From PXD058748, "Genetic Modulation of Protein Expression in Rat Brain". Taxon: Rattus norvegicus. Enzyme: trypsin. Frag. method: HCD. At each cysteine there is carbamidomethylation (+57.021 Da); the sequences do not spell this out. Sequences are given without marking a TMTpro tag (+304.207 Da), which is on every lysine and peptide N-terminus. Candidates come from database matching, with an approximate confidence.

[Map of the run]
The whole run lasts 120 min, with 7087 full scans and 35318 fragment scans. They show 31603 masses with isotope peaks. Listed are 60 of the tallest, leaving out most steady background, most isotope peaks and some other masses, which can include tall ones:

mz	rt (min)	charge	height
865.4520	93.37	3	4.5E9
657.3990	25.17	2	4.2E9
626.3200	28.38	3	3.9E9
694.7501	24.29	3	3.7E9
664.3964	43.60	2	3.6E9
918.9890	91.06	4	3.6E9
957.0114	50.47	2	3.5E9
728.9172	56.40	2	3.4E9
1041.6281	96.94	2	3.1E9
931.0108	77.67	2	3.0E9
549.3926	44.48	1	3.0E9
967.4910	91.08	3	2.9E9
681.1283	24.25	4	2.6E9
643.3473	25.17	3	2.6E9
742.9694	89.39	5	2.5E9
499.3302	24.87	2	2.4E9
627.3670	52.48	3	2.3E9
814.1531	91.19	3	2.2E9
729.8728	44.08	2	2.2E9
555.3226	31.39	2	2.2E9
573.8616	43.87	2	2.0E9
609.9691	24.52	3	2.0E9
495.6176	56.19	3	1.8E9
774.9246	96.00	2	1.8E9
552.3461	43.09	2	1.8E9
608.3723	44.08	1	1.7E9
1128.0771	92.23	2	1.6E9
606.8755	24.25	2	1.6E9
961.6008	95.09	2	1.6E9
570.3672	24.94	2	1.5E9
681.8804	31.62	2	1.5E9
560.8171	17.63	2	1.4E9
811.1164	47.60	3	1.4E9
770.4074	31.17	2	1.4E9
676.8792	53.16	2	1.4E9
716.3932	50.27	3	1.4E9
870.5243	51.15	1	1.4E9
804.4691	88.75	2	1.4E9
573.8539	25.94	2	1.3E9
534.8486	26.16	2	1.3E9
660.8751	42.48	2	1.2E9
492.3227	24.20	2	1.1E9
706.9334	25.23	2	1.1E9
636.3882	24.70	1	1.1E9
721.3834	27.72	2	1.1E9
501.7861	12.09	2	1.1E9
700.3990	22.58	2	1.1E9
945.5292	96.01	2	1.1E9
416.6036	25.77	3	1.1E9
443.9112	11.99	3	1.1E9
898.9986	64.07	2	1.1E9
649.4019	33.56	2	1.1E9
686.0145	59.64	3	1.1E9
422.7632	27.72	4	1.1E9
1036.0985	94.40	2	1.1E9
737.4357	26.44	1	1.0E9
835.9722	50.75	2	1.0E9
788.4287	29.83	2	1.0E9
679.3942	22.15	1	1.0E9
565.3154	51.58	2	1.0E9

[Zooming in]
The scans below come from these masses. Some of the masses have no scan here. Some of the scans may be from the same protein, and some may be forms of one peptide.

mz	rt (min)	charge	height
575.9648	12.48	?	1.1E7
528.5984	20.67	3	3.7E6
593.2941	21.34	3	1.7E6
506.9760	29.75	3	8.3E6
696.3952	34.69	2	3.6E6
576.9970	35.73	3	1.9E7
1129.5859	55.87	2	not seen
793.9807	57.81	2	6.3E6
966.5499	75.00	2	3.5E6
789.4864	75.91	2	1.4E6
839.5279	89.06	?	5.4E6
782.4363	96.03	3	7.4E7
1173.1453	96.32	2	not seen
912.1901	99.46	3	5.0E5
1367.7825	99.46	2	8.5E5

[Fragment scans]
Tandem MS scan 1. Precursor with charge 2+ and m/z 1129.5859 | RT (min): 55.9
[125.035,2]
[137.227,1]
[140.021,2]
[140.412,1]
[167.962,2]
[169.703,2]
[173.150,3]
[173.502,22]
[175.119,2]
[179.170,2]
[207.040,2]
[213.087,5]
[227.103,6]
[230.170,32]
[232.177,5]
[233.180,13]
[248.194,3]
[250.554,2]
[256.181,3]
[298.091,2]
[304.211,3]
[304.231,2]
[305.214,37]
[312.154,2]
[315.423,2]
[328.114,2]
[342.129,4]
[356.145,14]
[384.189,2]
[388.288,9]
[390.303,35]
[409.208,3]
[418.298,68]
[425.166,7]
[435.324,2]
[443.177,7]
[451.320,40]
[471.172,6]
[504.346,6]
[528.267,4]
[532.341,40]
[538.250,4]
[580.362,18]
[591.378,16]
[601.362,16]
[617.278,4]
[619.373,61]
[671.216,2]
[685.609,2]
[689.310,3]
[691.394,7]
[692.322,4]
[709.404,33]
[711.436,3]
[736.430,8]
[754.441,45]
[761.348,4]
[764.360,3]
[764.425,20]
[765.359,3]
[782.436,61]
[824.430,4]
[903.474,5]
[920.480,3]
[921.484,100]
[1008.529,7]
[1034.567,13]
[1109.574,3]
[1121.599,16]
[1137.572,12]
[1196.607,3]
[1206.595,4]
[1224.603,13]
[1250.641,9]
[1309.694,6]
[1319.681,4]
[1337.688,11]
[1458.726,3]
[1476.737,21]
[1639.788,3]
Proposed peptide: INSYPEESLPDEEK
ID confidence: almost certain, 99%
Protein: Mitogen-activated protein kinase kinase kinase kinase (Map4k5, A0A8I6AJ75)
Assignments:
213.087 → int(PD)
227.103 → int(PE)
305.214 → intact tag
342.129 → int(PDE)
356.145 → int(PEE)
390.303 → a1
418.298 → b1
443.177 → int(PEES)
451.320 → y1
471.172 → int(PDEE)
504.346 → a2
532.341 → b2
580.362 → y2
591.378 → a3
601.362 → b3-H2O
619.373 → b3
691.394 → y3-H2O
709.404 → y3
754.441 → a4
764.425 → b4-H2O
782.436 → b4
824.430 → y4
903.474 → y5-H2O
921.484 → y5
1008.529 → b6
1034.567 → y6
1109.574 → a7
1121.599 → y7
1137.572 → b7
1196.607 → a8
1206.595 → b8-H2O
1224.603 → b8
1250.641 → y8
1309.694 → a9
1319.681 → b9-H2O
1337.688 → b9
1458.726 → y10-H2O
1476.737 → y10
1639.788 → y11

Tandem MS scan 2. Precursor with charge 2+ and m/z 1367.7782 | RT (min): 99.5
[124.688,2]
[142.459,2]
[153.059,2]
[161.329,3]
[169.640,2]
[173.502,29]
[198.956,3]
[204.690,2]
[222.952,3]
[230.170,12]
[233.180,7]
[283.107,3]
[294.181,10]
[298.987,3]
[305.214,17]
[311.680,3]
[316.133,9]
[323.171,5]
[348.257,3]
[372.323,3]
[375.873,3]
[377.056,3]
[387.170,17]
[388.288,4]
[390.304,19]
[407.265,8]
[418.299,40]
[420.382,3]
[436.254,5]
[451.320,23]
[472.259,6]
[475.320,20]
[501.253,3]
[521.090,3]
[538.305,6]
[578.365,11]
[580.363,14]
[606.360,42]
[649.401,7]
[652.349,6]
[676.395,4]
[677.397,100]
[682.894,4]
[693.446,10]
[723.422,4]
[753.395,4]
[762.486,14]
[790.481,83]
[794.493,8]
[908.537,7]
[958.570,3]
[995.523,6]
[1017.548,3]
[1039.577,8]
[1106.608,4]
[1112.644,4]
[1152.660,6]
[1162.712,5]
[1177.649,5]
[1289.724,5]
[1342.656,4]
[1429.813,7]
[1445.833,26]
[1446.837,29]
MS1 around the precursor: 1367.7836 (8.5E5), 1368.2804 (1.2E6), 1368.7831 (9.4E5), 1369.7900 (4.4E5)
Proposed peptide: IGMAIPAM[+15.9949]AIPPVIMNTLEK
ID confidence: almost certain, 99%
Protein: Sidoreflexin (Sfxn3, A0A8I5ZY86)
Assignments:
294.181 → int(PPV)
305.214 → intact tag
316.133 → int(PAM[+15.9949])
387.170 → int(PAM[+15.9949]A)
390.304 → a1
407.265 → int(IPPV)
418.299 → b1
451.320 → y1
475.320 → b2
538.305 → int(PPVIM)
578.365 → a3
580.363 → y2
606.360 → b3
649.401 → a4
652.349 → int(PPVIMN)
677.397 → b4
693.446 → y3
723.422 → y10 2+
762.486 → a5
790.481 → b5
794.493 → y4
908.537 → y5
958.570 → b7
1039.577 → y6
1112.644 → b9-CH4SO
1152.660 → y7
1289.724 → b10
1445.833 → y10
1446.837 → y10 M+1

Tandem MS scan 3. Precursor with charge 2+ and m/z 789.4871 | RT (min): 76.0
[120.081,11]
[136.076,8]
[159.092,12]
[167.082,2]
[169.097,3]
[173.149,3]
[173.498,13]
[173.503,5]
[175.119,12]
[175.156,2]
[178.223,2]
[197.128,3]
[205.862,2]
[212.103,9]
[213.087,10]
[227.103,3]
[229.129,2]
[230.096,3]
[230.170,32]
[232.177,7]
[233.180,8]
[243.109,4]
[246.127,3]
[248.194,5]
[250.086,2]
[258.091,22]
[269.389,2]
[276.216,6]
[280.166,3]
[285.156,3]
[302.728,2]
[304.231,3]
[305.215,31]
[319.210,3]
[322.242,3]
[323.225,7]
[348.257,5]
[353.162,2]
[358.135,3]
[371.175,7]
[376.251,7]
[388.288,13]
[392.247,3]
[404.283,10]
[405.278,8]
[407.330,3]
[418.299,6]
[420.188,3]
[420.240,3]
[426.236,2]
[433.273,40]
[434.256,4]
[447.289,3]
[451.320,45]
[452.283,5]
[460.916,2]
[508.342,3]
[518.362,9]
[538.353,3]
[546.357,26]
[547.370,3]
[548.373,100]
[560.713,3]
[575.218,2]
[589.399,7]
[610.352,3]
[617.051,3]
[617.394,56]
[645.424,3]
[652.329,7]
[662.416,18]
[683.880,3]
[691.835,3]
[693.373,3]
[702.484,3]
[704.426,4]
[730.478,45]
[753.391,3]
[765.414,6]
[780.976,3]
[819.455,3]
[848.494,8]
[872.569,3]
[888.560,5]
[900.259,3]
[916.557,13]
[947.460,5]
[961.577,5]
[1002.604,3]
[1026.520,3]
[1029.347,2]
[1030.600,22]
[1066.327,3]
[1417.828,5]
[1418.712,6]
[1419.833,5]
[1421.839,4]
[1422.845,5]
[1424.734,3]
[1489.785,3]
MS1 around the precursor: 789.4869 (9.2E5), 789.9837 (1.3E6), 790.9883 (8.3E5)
Proposed peptide: QLALWNPK
ID confidence: almost certain, 99%
Protein: Coronin (Coro1c, A6J220)
Assignments:
159.092 → imm(W)
212.103 → int(NP)
305.215 → intact tag
405.278 → a1
433.273 → b1
451.320 → y1
518.362 → a2
546.357 → b2
548.373 → y2
589.399 → a3
617.394 → b3
662.416 → y3
702.484 → a4
730.478 → b4
780.976 → precursor-NH3 2+
848.494 → y4
888.560 → a5
916.557 → b5
961.577 → y5
1002.604 → a6
1030.600 → b6

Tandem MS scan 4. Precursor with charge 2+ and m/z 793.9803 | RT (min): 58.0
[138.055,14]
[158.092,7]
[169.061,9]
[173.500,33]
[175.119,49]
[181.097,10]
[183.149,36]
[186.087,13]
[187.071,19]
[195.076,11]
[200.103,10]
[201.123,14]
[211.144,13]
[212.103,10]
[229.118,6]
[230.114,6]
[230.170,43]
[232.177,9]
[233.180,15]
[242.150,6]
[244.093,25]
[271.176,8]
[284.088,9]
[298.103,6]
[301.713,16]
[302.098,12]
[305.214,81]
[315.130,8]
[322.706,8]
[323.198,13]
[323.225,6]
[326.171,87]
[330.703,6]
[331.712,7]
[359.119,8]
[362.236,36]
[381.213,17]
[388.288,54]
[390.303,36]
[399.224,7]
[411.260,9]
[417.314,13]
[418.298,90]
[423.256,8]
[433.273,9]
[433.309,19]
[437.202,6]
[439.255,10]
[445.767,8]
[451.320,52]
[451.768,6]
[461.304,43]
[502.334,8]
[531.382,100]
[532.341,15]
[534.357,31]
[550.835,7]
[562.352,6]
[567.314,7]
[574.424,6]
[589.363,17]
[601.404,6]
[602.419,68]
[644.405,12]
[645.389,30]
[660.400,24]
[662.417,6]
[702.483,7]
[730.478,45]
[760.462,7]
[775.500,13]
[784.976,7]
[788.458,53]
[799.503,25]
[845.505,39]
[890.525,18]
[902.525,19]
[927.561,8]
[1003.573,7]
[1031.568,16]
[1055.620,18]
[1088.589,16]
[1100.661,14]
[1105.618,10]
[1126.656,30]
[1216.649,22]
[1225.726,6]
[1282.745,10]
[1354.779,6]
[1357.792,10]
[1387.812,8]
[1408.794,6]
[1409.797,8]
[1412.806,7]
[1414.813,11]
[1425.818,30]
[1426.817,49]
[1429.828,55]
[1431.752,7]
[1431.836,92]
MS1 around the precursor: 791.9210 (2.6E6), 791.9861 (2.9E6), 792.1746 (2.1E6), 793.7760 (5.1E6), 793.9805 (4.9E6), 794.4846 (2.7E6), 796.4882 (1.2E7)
Proposed peptide: GVAGAQPTVTLLR
ID confidence: almost certain, 99%
Protein: Prolow-density lipoprotein receptor-related protein 1 (Lrp1, G3V928)
Assignments:
158.092 → y1-NH3
175.119 → y1
271.176 → y2-NH3
305.214 → intact tag
362.236 → b1
433.309 → a2
461.304 → b2
502.334 → y4
532.341 → b3
589.363 → b4
601.404 → y5
660.400 → b5
760.462 → a6
784.976 → precursor-H2O 2+
788.458 → b6
799.503 → y7
927.561 → y8
1055.620 → y10
1126.656 → y11
1225.726 → y12

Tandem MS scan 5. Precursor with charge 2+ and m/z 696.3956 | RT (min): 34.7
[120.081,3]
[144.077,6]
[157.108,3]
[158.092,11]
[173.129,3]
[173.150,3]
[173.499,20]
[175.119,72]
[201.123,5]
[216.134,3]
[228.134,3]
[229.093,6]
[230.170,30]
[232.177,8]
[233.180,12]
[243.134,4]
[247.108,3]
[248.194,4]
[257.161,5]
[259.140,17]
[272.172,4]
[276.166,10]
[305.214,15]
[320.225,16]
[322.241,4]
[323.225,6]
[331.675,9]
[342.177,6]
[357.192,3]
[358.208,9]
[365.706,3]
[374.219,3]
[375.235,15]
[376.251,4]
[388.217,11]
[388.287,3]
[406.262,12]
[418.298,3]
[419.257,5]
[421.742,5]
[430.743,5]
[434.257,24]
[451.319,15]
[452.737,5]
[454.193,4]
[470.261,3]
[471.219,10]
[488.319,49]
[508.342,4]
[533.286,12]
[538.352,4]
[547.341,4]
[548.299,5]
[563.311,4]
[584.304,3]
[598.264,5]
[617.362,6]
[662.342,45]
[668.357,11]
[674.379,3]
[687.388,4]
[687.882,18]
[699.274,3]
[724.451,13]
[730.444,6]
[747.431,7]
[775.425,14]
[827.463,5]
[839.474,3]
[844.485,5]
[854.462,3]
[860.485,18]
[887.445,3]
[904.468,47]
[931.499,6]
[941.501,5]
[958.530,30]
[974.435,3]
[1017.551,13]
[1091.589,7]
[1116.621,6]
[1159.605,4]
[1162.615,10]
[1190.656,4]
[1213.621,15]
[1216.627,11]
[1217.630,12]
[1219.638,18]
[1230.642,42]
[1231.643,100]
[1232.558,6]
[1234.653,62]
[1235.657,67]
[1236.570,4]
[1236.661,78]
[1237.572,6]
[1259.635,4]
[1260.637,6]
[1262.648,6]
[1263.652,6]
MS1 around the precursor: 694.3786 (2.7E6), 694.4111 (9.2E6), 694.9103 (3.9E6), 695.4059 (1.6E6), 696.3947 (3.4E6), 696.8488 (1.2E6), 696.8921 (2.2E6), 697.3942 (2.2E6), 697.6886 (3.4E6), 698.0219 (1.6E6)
Proposed peptide: ENNIEIVTR
ID confidence: almost certain, 99%
Protein: WASH complex subunit 5 (Washc5, A0A8I6AFP0)
Assignments:
157.108 → y1-H2O
158.092 → y1-NH3
175.119 → y1
259.140 → y2-NH3
276.166 → y2
305.214 → intact tag
342.177 → int(NNI)
358.208 → y3-NH3
375.235 → y3
406.262 → a1
434.257 → b1
470.261 → int(NIEI)
471.219 → int(NNIE)
488.319 → y4
548.299 → b2
617.362 → y5
662.342 → b3
687.388 → precursor-H2O 2+
687.882 → precursor-NH3 2+
730.444 → y6
747.431 → a4
775.425 → b4
827.463 → y7-NH3
844.485 → y7
887.445 → b5-NH3
904.468 → b5
941.501 → y8-NH3
958.530 → y8
1017.551 → b6
1116.621 → b7

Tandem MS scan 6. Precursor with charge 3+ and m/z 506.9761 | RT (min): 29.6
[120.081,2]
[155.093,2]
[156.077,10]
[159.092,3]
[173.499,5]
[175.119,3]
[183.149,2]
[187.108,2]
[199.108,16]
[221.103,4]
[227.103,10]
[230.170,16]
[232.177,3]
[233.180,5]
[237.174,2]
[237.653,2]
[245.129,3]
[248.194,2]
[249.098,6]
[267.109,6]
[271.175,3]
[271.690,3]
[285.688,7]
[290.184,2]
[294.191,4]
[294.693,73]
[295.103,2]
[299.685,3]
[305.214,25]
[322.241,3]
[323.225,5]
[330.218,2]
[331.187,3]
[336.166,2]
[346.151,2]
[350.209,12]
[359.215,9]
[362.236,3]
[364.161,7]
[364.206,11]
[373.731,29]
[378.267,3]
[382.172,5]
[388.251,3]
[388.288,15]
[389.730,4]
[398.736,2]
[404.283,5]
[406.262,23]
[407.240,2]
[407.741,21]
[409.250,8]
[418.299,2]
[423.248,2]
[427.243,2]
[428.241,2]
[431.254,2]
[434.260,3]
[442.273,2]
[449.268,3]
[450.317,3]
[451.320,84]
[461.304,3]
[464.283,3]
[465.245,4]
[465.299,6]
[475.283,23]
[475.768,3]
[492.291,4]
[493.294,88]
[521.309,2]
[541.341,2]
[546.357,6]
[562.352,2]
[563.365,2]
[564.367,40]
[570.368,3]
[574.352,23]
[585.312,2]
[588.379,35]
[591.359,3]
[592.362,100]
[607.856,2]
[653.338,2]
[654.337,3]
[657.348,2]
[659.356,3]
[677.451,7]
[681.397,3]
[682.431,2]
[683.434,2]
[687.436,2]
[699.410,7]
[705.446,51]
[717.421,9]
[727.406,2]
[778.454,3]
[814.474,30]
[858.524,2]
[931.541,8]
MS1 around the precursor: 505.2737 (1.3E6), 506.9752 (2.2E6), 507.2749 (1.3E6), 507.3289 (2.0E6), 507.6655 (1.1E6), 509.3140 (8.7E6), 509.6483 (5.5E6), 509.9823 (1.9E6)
Proposed peptide: TSVLPEHK
ID confidence: almost certain, 99%
Protein: Type II inositol 3,4-bisphosphate 4-phosphatase (Inpp4b, Q9QWG5)
Assignments:
187.108 → int(SV)
199.108 → int(PE-CO)
227.103 → int(PE)
249.098 → int(EH-H2O)
267.109 → int(EH)
294.693 → y2 2+
305.214 → intact tag
346.151 → int(PEH-H2O)
350.209 → y3-H2O 2+
359.215 → y3 2+
364.161 → int(PEH)
378.267 → a1
398.736 → y4-H2O 2+
406.262 → b1
407.741 → y4 2+
451.320 → y1
464.283 → y5 2+
465.299 → a2
475.283 → b2-H2O
493.294 → b2
564.367 → a3
570.368 → y2-H2O
574.352 → b3-H2O
588.379 → y2
592.362 → b3
677.451 → a4
687.436 → b4-H2O
699.410 → y3-H2O
705.446 → b4
717.421 → y3
814.474 → y4
931.541 → b6

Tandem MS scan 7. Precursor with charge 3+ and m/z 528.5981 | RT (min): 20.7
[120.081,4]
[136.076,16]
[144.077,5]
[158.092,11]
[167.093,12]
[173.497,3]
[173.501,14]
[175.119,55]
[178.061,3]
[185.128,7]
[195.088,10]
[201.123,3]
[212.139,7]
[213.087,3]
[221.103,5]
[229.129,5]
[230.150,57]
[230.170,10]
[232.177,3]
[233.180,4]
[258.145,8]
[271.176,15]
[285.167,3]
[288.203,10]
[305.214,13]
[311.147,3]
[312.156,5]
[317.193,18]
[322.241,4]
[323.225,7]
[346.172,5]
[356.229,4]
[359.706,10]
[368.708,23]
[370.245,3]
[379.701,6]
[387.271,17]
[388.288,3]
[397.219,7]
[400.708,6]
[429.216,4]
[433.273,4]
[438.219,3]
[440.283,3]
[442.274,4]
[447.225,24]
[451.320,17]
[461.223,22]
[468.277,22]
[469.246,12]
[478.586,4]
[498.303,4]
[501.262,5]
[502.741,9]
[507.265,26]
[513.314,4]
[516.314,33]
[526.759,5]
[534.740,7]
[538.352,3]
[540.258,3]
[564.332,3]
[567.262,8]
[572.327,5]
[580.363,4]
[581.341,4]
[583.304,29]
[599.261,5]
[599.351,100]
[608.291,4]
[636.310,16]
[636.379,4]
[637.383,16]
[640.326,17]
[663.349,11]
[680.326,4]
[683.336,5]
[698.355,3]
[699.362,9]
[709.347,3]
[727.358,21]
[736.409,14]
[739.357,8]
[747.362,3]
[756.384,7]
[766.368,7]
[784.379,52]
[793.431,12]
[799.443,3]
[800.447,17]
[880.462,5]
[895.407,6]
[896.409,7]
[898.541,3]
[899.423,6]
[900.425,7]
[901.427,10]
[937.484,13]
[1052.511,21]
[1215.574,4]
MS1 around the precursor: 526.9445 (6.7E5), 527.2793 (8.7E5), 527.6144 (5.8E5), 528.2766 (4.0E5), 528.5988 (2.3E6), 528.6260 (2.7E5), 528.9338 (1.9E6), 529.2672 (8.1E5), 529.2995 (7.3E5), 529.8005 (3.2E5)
Proposed peptide: YDGSGHM[+15.9949]EVLR
ID confidence: almost certain, 99%
Protein: Prolow-density lipoprotein receptor-related protein 1 (Lrp1, G3V928)
Assignments:
136.076 → imm(Y)
158.092 → y1-NH3
175.119 → y1
271.176 → y2-NH3
288.203 → y2
305.214 → intact tag
368.708 → y6-CH4SO 2+
370.245 → y3-NH3
387.271 → y3
397.219 → y7-CH4SO 2+
400.708 → y6 2+
429.216 → y7 2+
440.283 → a1
461.223 → b6 2+
468.277 → b1
498.303 → y4-H2O
507.265 → precursor-CH4SO 3+
516.314 → y4
534.740 → b7 2+
583.304 → b2
599.261 → b8 2+
599.351 → y5-CH4SO
640.326 → b3
663.349 → y5
699.362 → a4
709.347 → b4-H2O
727.358 → b4
736.409 → y6-CH4SO
756.384 → a5
766.368 → b5-H2O
784.379 → b5
793.431 → y7-CH4SO
880.462 → y8-CH4SO
937.484 → y9-CH4SO
1052.511 → y10-CH4SO

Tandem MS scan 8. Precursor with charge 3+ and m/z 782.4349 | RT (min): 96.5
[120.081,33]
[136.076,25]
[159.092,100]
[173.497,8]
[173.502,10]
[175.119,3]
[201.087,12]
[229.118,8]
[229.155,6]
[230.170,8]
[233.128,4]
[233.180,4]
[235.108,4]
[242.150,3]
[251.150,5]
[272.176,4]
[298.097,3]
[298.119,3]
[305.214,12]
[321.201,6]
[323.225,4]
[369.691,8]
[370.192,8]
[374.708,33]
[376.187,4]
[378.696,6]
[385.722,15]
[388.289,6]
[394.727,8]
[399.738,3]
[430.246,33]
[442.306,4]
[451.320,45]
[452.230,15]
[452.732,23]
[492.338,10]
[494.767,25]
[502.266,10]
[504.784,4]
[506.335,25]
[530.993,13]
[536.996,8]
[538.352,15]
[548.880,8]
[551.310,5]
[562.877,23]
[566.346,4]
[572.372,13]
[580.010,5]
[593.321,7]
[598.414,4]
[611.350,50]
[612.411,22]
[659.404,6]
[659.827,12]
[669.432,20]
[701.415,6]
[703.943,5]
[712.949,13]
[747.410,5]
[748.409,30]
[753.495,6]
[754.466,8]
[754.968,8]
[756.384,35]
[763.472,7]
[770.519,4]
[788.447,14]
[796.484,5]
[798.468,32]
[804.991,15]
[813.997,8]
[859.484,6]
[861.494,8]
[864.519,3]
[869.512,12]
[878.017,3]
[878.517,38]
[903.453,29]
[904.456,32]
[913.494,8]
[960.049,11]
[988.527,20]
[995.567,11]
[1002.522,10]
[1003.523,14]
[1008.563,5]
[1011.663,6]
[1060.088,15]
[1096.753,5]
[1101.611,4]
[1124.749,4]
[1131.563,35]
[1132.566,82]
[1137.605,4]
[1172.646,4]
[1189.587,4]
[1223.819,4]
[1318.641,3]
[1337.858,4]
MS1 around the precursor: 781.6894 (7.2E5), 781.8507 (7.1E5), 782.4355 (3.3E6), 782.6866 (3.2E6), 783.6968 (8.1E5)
Proposed peptide: GPLSEAELALFDPYSK
ID confidence: almost certain, 99%
Protein: Sorting nexin-15 (Snx15, Q4V896)
Assignments:
120.081 → imm(F)
136.076 → imm(Y)
305.214 → intact tag
399.738 → y4 2+
451.320 → y1
538.352 → y2
572.372 → b3
659.404 → b4
701.415 → y3
788.447 → b5
798.468 → y4
859.484 → b6
913.494 → y5
988.527 → b7
1101.611 → b8
1172.646 → b9

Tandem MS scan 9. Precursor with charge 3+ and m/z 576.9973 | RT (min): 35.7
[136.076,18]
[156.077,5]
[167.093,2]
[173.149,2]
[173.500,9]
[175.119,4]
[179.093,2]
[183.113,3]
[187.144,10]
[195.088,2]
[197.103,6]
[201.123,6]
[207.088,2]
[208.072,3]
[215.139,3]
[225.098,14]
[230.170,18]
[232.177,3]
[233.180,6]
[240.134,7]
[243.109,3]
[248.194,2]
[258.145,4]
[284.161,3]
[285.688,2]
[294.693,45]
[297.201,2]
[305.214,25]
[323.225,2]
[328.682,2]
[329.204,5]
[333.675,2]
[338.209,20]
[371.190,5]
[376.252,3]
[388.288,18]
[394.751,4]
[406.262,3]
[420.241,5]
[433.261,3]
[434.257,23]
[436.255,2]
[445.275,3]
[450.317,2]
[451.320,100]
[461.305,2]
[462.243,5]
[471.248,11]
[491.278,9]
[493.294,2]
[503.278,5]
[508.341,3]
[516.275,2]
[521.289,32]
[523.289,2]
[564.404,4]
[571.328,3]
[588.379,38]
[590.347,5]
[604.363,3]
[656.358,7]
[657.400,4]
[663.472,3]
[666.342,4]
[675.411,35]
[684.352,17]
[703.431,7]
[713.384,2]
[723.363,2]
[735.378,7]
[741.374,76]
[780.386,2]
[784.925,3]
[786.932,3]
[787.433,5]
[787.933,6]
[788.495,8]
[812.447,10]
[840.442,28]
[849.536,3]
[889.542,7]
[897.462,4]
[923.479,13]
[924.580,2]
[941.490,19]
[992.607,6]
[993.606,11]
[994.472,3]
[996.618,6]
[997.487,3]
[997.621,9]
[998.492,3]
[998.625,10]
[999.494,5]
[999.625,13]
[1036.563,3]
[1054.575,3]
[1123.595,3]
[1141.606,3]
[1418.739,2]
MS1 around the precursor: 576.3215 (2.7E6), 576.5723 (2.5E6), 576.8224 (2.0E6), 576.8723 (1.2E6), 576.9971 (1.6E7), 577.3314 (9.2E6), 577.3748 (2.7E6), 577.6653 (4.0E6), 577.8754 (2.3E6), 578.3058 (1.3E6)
Proposed peptide: ESYGVTLSHK
ID confidence: almost certain, 99%
Protein: OCIA domain-containing protein 1 (Ociad1, Q5XIG4)
Assignments:
136.076 → imm(Y)
183.113 → int(VT-H2O)
187.144 → int(TL-CO)
197.103 → int(SH-CO)
201.123 → int(VT)
207.088 → int(SH-H2O)
215.139 → int(TL)
225.098 → int(SH)
240.134 → int(GVT-H2O)
258.145 → int(GVT)
294.693 → y2 2+
305.214 → intact tag
329.204 → y3-H2O 2+
338.209 → y3 2+
394.751 → y4 2+
406.262 → a1
434.257 → b1
445.275 → y5 2+
451.320 → y1
493.294 → a2
503.278 → b2-H2O
521.289 → b2
571.328 → precursor-NH3 3+
588.379 → y2
656.358 → a3
657.400 → y3-H2O
666.342 → b3-H2O
675.411 → y3
684.352 → b3
713.384 → a4
723.363 → b4-H2O
741.374 → b4
788.495 → y4
812.447 → a5
840.442 → b5
889.542 → y5
923.479 → b6-H2O
941.490 → b6
1036.563 → b7-H2O
1054.575 → b7
1123.595 → b8-H2O
1141.606 → b8

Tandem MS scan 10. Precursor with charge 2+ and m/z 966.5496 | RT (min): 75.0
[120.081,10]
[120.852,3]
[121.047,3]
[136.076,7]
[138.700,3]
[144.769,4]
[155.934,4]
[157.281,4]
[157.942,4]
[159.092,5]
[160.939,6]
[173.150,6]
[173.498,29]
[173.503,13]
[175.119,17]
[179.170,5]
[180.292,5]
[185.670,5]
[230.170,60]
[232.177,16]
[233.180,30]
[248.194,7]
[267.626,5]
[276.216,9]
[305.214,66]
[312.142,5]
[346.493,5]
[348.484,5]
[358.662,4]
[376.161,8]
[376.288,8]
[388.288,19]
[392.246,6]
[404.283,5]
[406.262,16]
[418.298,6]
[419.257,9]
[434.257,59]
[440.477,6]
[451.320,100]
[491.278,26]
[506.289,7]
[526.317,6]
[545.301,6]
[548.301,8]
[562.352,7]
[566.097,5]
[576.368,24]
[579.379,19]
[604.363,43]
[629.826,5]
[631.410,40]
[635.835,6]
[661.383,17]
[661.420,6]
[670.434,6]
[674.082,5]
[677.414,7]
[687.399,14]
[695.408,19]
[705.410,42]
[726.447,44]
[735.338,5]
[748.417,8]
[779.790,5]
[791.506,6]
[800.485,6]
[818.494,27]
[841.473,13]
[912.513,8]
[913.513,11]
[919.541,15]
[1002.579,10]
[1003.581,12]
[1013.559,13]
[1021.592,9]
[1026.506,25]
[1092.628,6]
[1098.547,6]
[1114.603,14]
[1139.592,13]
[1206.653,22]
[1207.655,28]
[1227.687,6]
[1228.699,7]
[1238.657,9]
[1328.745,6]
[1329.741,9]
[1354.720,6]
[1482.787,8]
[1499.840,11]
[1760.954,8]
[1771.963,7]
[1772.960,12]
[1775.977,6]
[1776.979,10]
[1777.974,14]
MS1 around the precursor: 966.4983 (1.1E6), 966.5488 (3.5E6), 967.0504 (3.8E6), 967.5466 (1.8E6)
Proposed peptide: EGLTLTTADFQK
ID confidence: almost certain, 99%
Protein: Peroxisomal ATPase PEX1 (Pex1, D3ZZB2)
Assignments:
120.081 → imm(F)
305.214 → intact tag
406.262 → a1
434.257 → b1
451.320 → y1
491.278 → b2
562.352 → y2-NH3
576.368 → a3
579.379 → y2
604.363 → b3
677.414 → a4
687.399 → b4-H2O
705.410 → b4
726.447 → y3
800.485 → b5-H2O
818.494 → b5
841.473 → y4
912.513 → y5
919.541 → b6
1002.579 → b7-H2O
1003.581 → b7-H2O M+1
1013.559 → y6
1114.603 → y7
1206.653 → b9
1207.655 → b9 M+1
1227.687 → y8
1228.699 → y8 M+1
1328.745 → y9
1329.741 → y9 M+1

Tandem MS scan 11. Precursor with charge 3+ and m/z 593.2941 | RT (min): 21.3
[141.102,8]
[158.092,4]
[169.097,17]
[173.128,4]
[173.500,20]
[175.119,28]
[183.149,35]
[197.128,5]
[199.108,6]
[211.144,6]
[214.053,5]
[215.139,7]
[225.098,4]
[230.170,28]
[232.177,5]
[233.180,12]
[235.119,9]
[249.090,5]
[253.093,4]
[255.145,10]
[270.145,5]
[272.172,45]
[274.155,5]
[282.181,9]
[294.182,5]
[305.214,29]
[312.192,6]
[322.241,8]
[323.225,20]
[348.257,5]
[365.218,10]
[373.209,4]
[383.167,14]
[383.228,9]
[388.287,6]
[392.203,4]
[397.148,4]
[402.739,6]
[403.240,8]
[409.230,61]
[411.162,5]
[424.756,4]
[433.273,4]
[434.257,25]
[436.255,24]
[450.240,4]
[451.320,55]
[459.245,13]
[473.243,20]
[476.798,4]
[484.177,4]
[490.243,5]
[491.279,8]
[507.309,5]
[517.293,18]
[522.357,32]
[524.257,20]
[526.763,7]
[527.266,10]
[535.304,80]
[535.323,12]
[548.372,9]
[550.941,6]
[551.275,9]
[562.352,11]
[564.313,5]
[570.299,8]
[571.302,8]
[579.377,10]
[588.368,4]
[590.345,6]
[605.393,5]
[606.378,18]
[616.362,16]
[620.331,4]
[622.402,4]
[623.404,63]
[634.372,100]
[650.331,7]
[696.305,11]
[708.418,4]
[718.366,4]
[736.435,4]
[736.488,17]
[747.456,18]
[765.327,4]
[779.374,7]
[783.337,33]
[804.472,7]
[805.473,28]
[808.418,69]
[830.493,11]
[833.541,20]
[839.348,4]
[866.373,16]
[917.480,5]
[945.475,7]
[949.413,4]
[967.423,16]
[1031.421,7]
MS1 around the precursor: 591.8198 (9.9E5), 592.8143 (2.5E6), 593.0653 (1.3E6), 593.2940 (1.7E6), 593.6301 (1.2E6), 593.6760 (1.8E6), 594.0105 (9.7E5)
Proposed peptide: ETVITM[+15.9949]SGDDHPR
ID confidence: almost certain, 99%
Protein: Prolow-density lipoprotein receptor-related protein 1 (Lrp1, G3V928)
Assignments:
158.092 → y1-NH3
175.119 → y1
255.145 → y2-NH3
272.172 → y2
305.214 → intact tag
383.167 → y7-H2O 2+
392.203 → y3-NH3
409.230 → y3
434.257 → b1
507.309 → a2
517.293 → b2-H2O
524.257 → y4
535.304 → b2
606.378 → a3
616.362 → b3-H2O
634.372 → b3
696.305 → y6
747.456 → b4
765.327 → y7-H2O
783.337 → y7
830.493 → b5-H2O
866.373 → y8-CH4SO
967.423 → y9-CH4SO
1031.421 → y9

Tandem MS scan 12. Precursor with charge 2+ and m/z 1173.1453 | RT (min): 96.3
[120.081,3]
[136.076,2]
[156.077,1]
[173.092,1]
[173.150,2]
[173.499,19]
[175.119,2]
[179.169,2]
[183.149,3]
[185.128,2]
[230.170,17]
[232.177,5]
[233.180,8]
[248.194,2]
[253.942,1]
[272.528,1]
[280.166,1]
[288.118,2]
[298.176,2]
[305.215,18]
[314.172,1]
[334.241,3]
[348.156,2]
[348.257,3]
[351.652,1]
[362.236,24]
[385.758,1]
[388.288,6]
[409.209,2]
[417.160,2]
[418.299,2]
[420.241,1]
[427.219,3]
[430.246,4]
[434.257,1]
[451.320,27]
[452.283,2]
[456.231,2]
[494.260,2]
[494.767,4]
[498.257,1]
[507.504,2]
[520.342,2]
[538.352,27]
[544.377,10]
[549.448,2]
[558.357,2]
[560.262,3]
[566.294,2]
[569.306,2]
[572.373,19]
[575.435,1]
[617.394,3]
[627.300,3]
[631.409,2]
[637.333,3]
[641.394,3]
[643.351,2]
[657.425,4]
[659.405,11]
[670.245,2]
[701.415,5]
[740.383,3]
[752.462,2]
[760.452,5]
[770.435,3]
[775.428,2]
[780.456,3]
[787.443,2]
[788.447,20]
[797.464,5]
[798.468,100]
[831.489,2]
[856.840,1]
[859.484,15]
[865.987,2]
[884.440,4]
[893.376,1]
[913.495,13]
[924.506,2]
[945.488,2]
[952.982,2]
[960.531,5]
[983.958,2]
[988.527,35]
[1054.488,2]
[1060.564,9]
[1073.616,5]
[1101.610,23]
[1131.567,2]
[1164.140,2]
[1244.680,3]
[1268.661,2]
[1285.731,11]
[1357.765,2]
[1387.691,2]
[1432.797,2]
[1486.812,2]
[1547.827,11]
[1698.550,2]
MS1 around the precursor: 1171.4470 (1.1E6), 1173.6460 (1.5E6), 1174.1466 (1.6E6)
The same neutral mass as scan 8, at another charge and at about the same time. Recurring here: that scan's b6, b7, b8, y1, y2, y3, y4 and y5.
Proposed peptide: GPLSEAELALFDPYSK
ID confidence: almost certain, 99%
Protein: Sorting nexin-15 (Snx15, Q4V896)
Assignments:
120.081 → imm(F)
136.076 → imm(Y)
185.128 → int(LA)
280.166 → int(PLS-H2O)
288.118 → int(SEA)
298.176 → int(PLS)
305.215 → intact tag
314.172 → int(AEL)
334.241 → a1
348.156 → int(PYS)
362.236 → b1
417.160 → int(SEAE)
427.219 → int(PLSE)
451.320 → y1
498.257 → int(PLSEA)
520.342 → y2-H2O
538.352 → y2
544.377 → a3
572.373 → b3
627.300 → int(PLSEAE)
631.409 → a4
641.394 → b4-H2O
659.405 → b4
701.415 → y3
760.452 → a5
770.435 → b5-H2O
780.456 → y4-H2O
788.447 → b5
798.468 → y4
831.489 → a6
859.484 → b6
913.495 → y5
960.531 → a7
988.527 → b7
1060.564 → y6
1073.616 → a8
1101.610 → b8
1164.140 → precursor-H2O 2+
1244.680 → y8
1285.731 → b10
1357.765 → y9
1432.797 → b11
1486.812 → y10
1547.827 → b12

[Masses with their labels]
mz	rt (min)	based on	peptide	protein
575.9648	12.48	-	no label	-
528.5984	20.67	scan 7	YDGSGHM[+15.9949]EVLR	Lrp1
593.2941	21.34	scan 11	ETVITM[+15.9949]SGDDHPR	Lrp1
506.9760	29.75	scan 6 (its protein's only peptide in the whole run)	TSVLPEHK	Inpp4b (rests on one peptide)
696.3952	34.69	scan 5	ENNIEIVTR	Washc5
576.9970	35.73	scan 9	ESYGVTLSHK	Ociad1
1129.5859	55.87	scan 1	INSYPEESLPDEEK	Map4k5
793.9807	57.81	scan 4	GVAGAQPTVTLLR	Lrp1
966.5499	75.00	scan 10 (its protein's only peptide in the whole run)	EGLTLTTADFQK	Pex1 (rests on one peptide)
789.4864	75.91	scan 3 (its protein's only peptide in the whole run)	QLALWNPK	Coro1c (rests on one peptide)
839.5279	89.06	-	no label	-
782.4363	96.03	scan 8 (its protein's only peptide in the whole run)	GPLSEAELALFDPYSK	Snx15 (rests on one peptide)
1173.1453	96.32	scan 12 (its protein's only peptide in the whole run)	GPLSEAELALFDPYSK	Snx15 (rests on one peptide)
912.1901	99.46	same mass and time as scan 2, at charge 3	IGMAIPAM[+15.9949]AIPPVIMNTLEK	Sfxn3
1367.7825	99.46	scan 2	IGMAIPAM[+15.9949]AIPPVIMNTLEK	Sfxn3

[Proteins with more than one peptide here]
- Scans 4, 7 and 11: 3 peptides of Prolow-density lipoprotein receptor-related protein 1 (Lrp1, G3V928). These scans cover residues 772-784, 1464-1474 and 2324-2336 of its 4545 residues.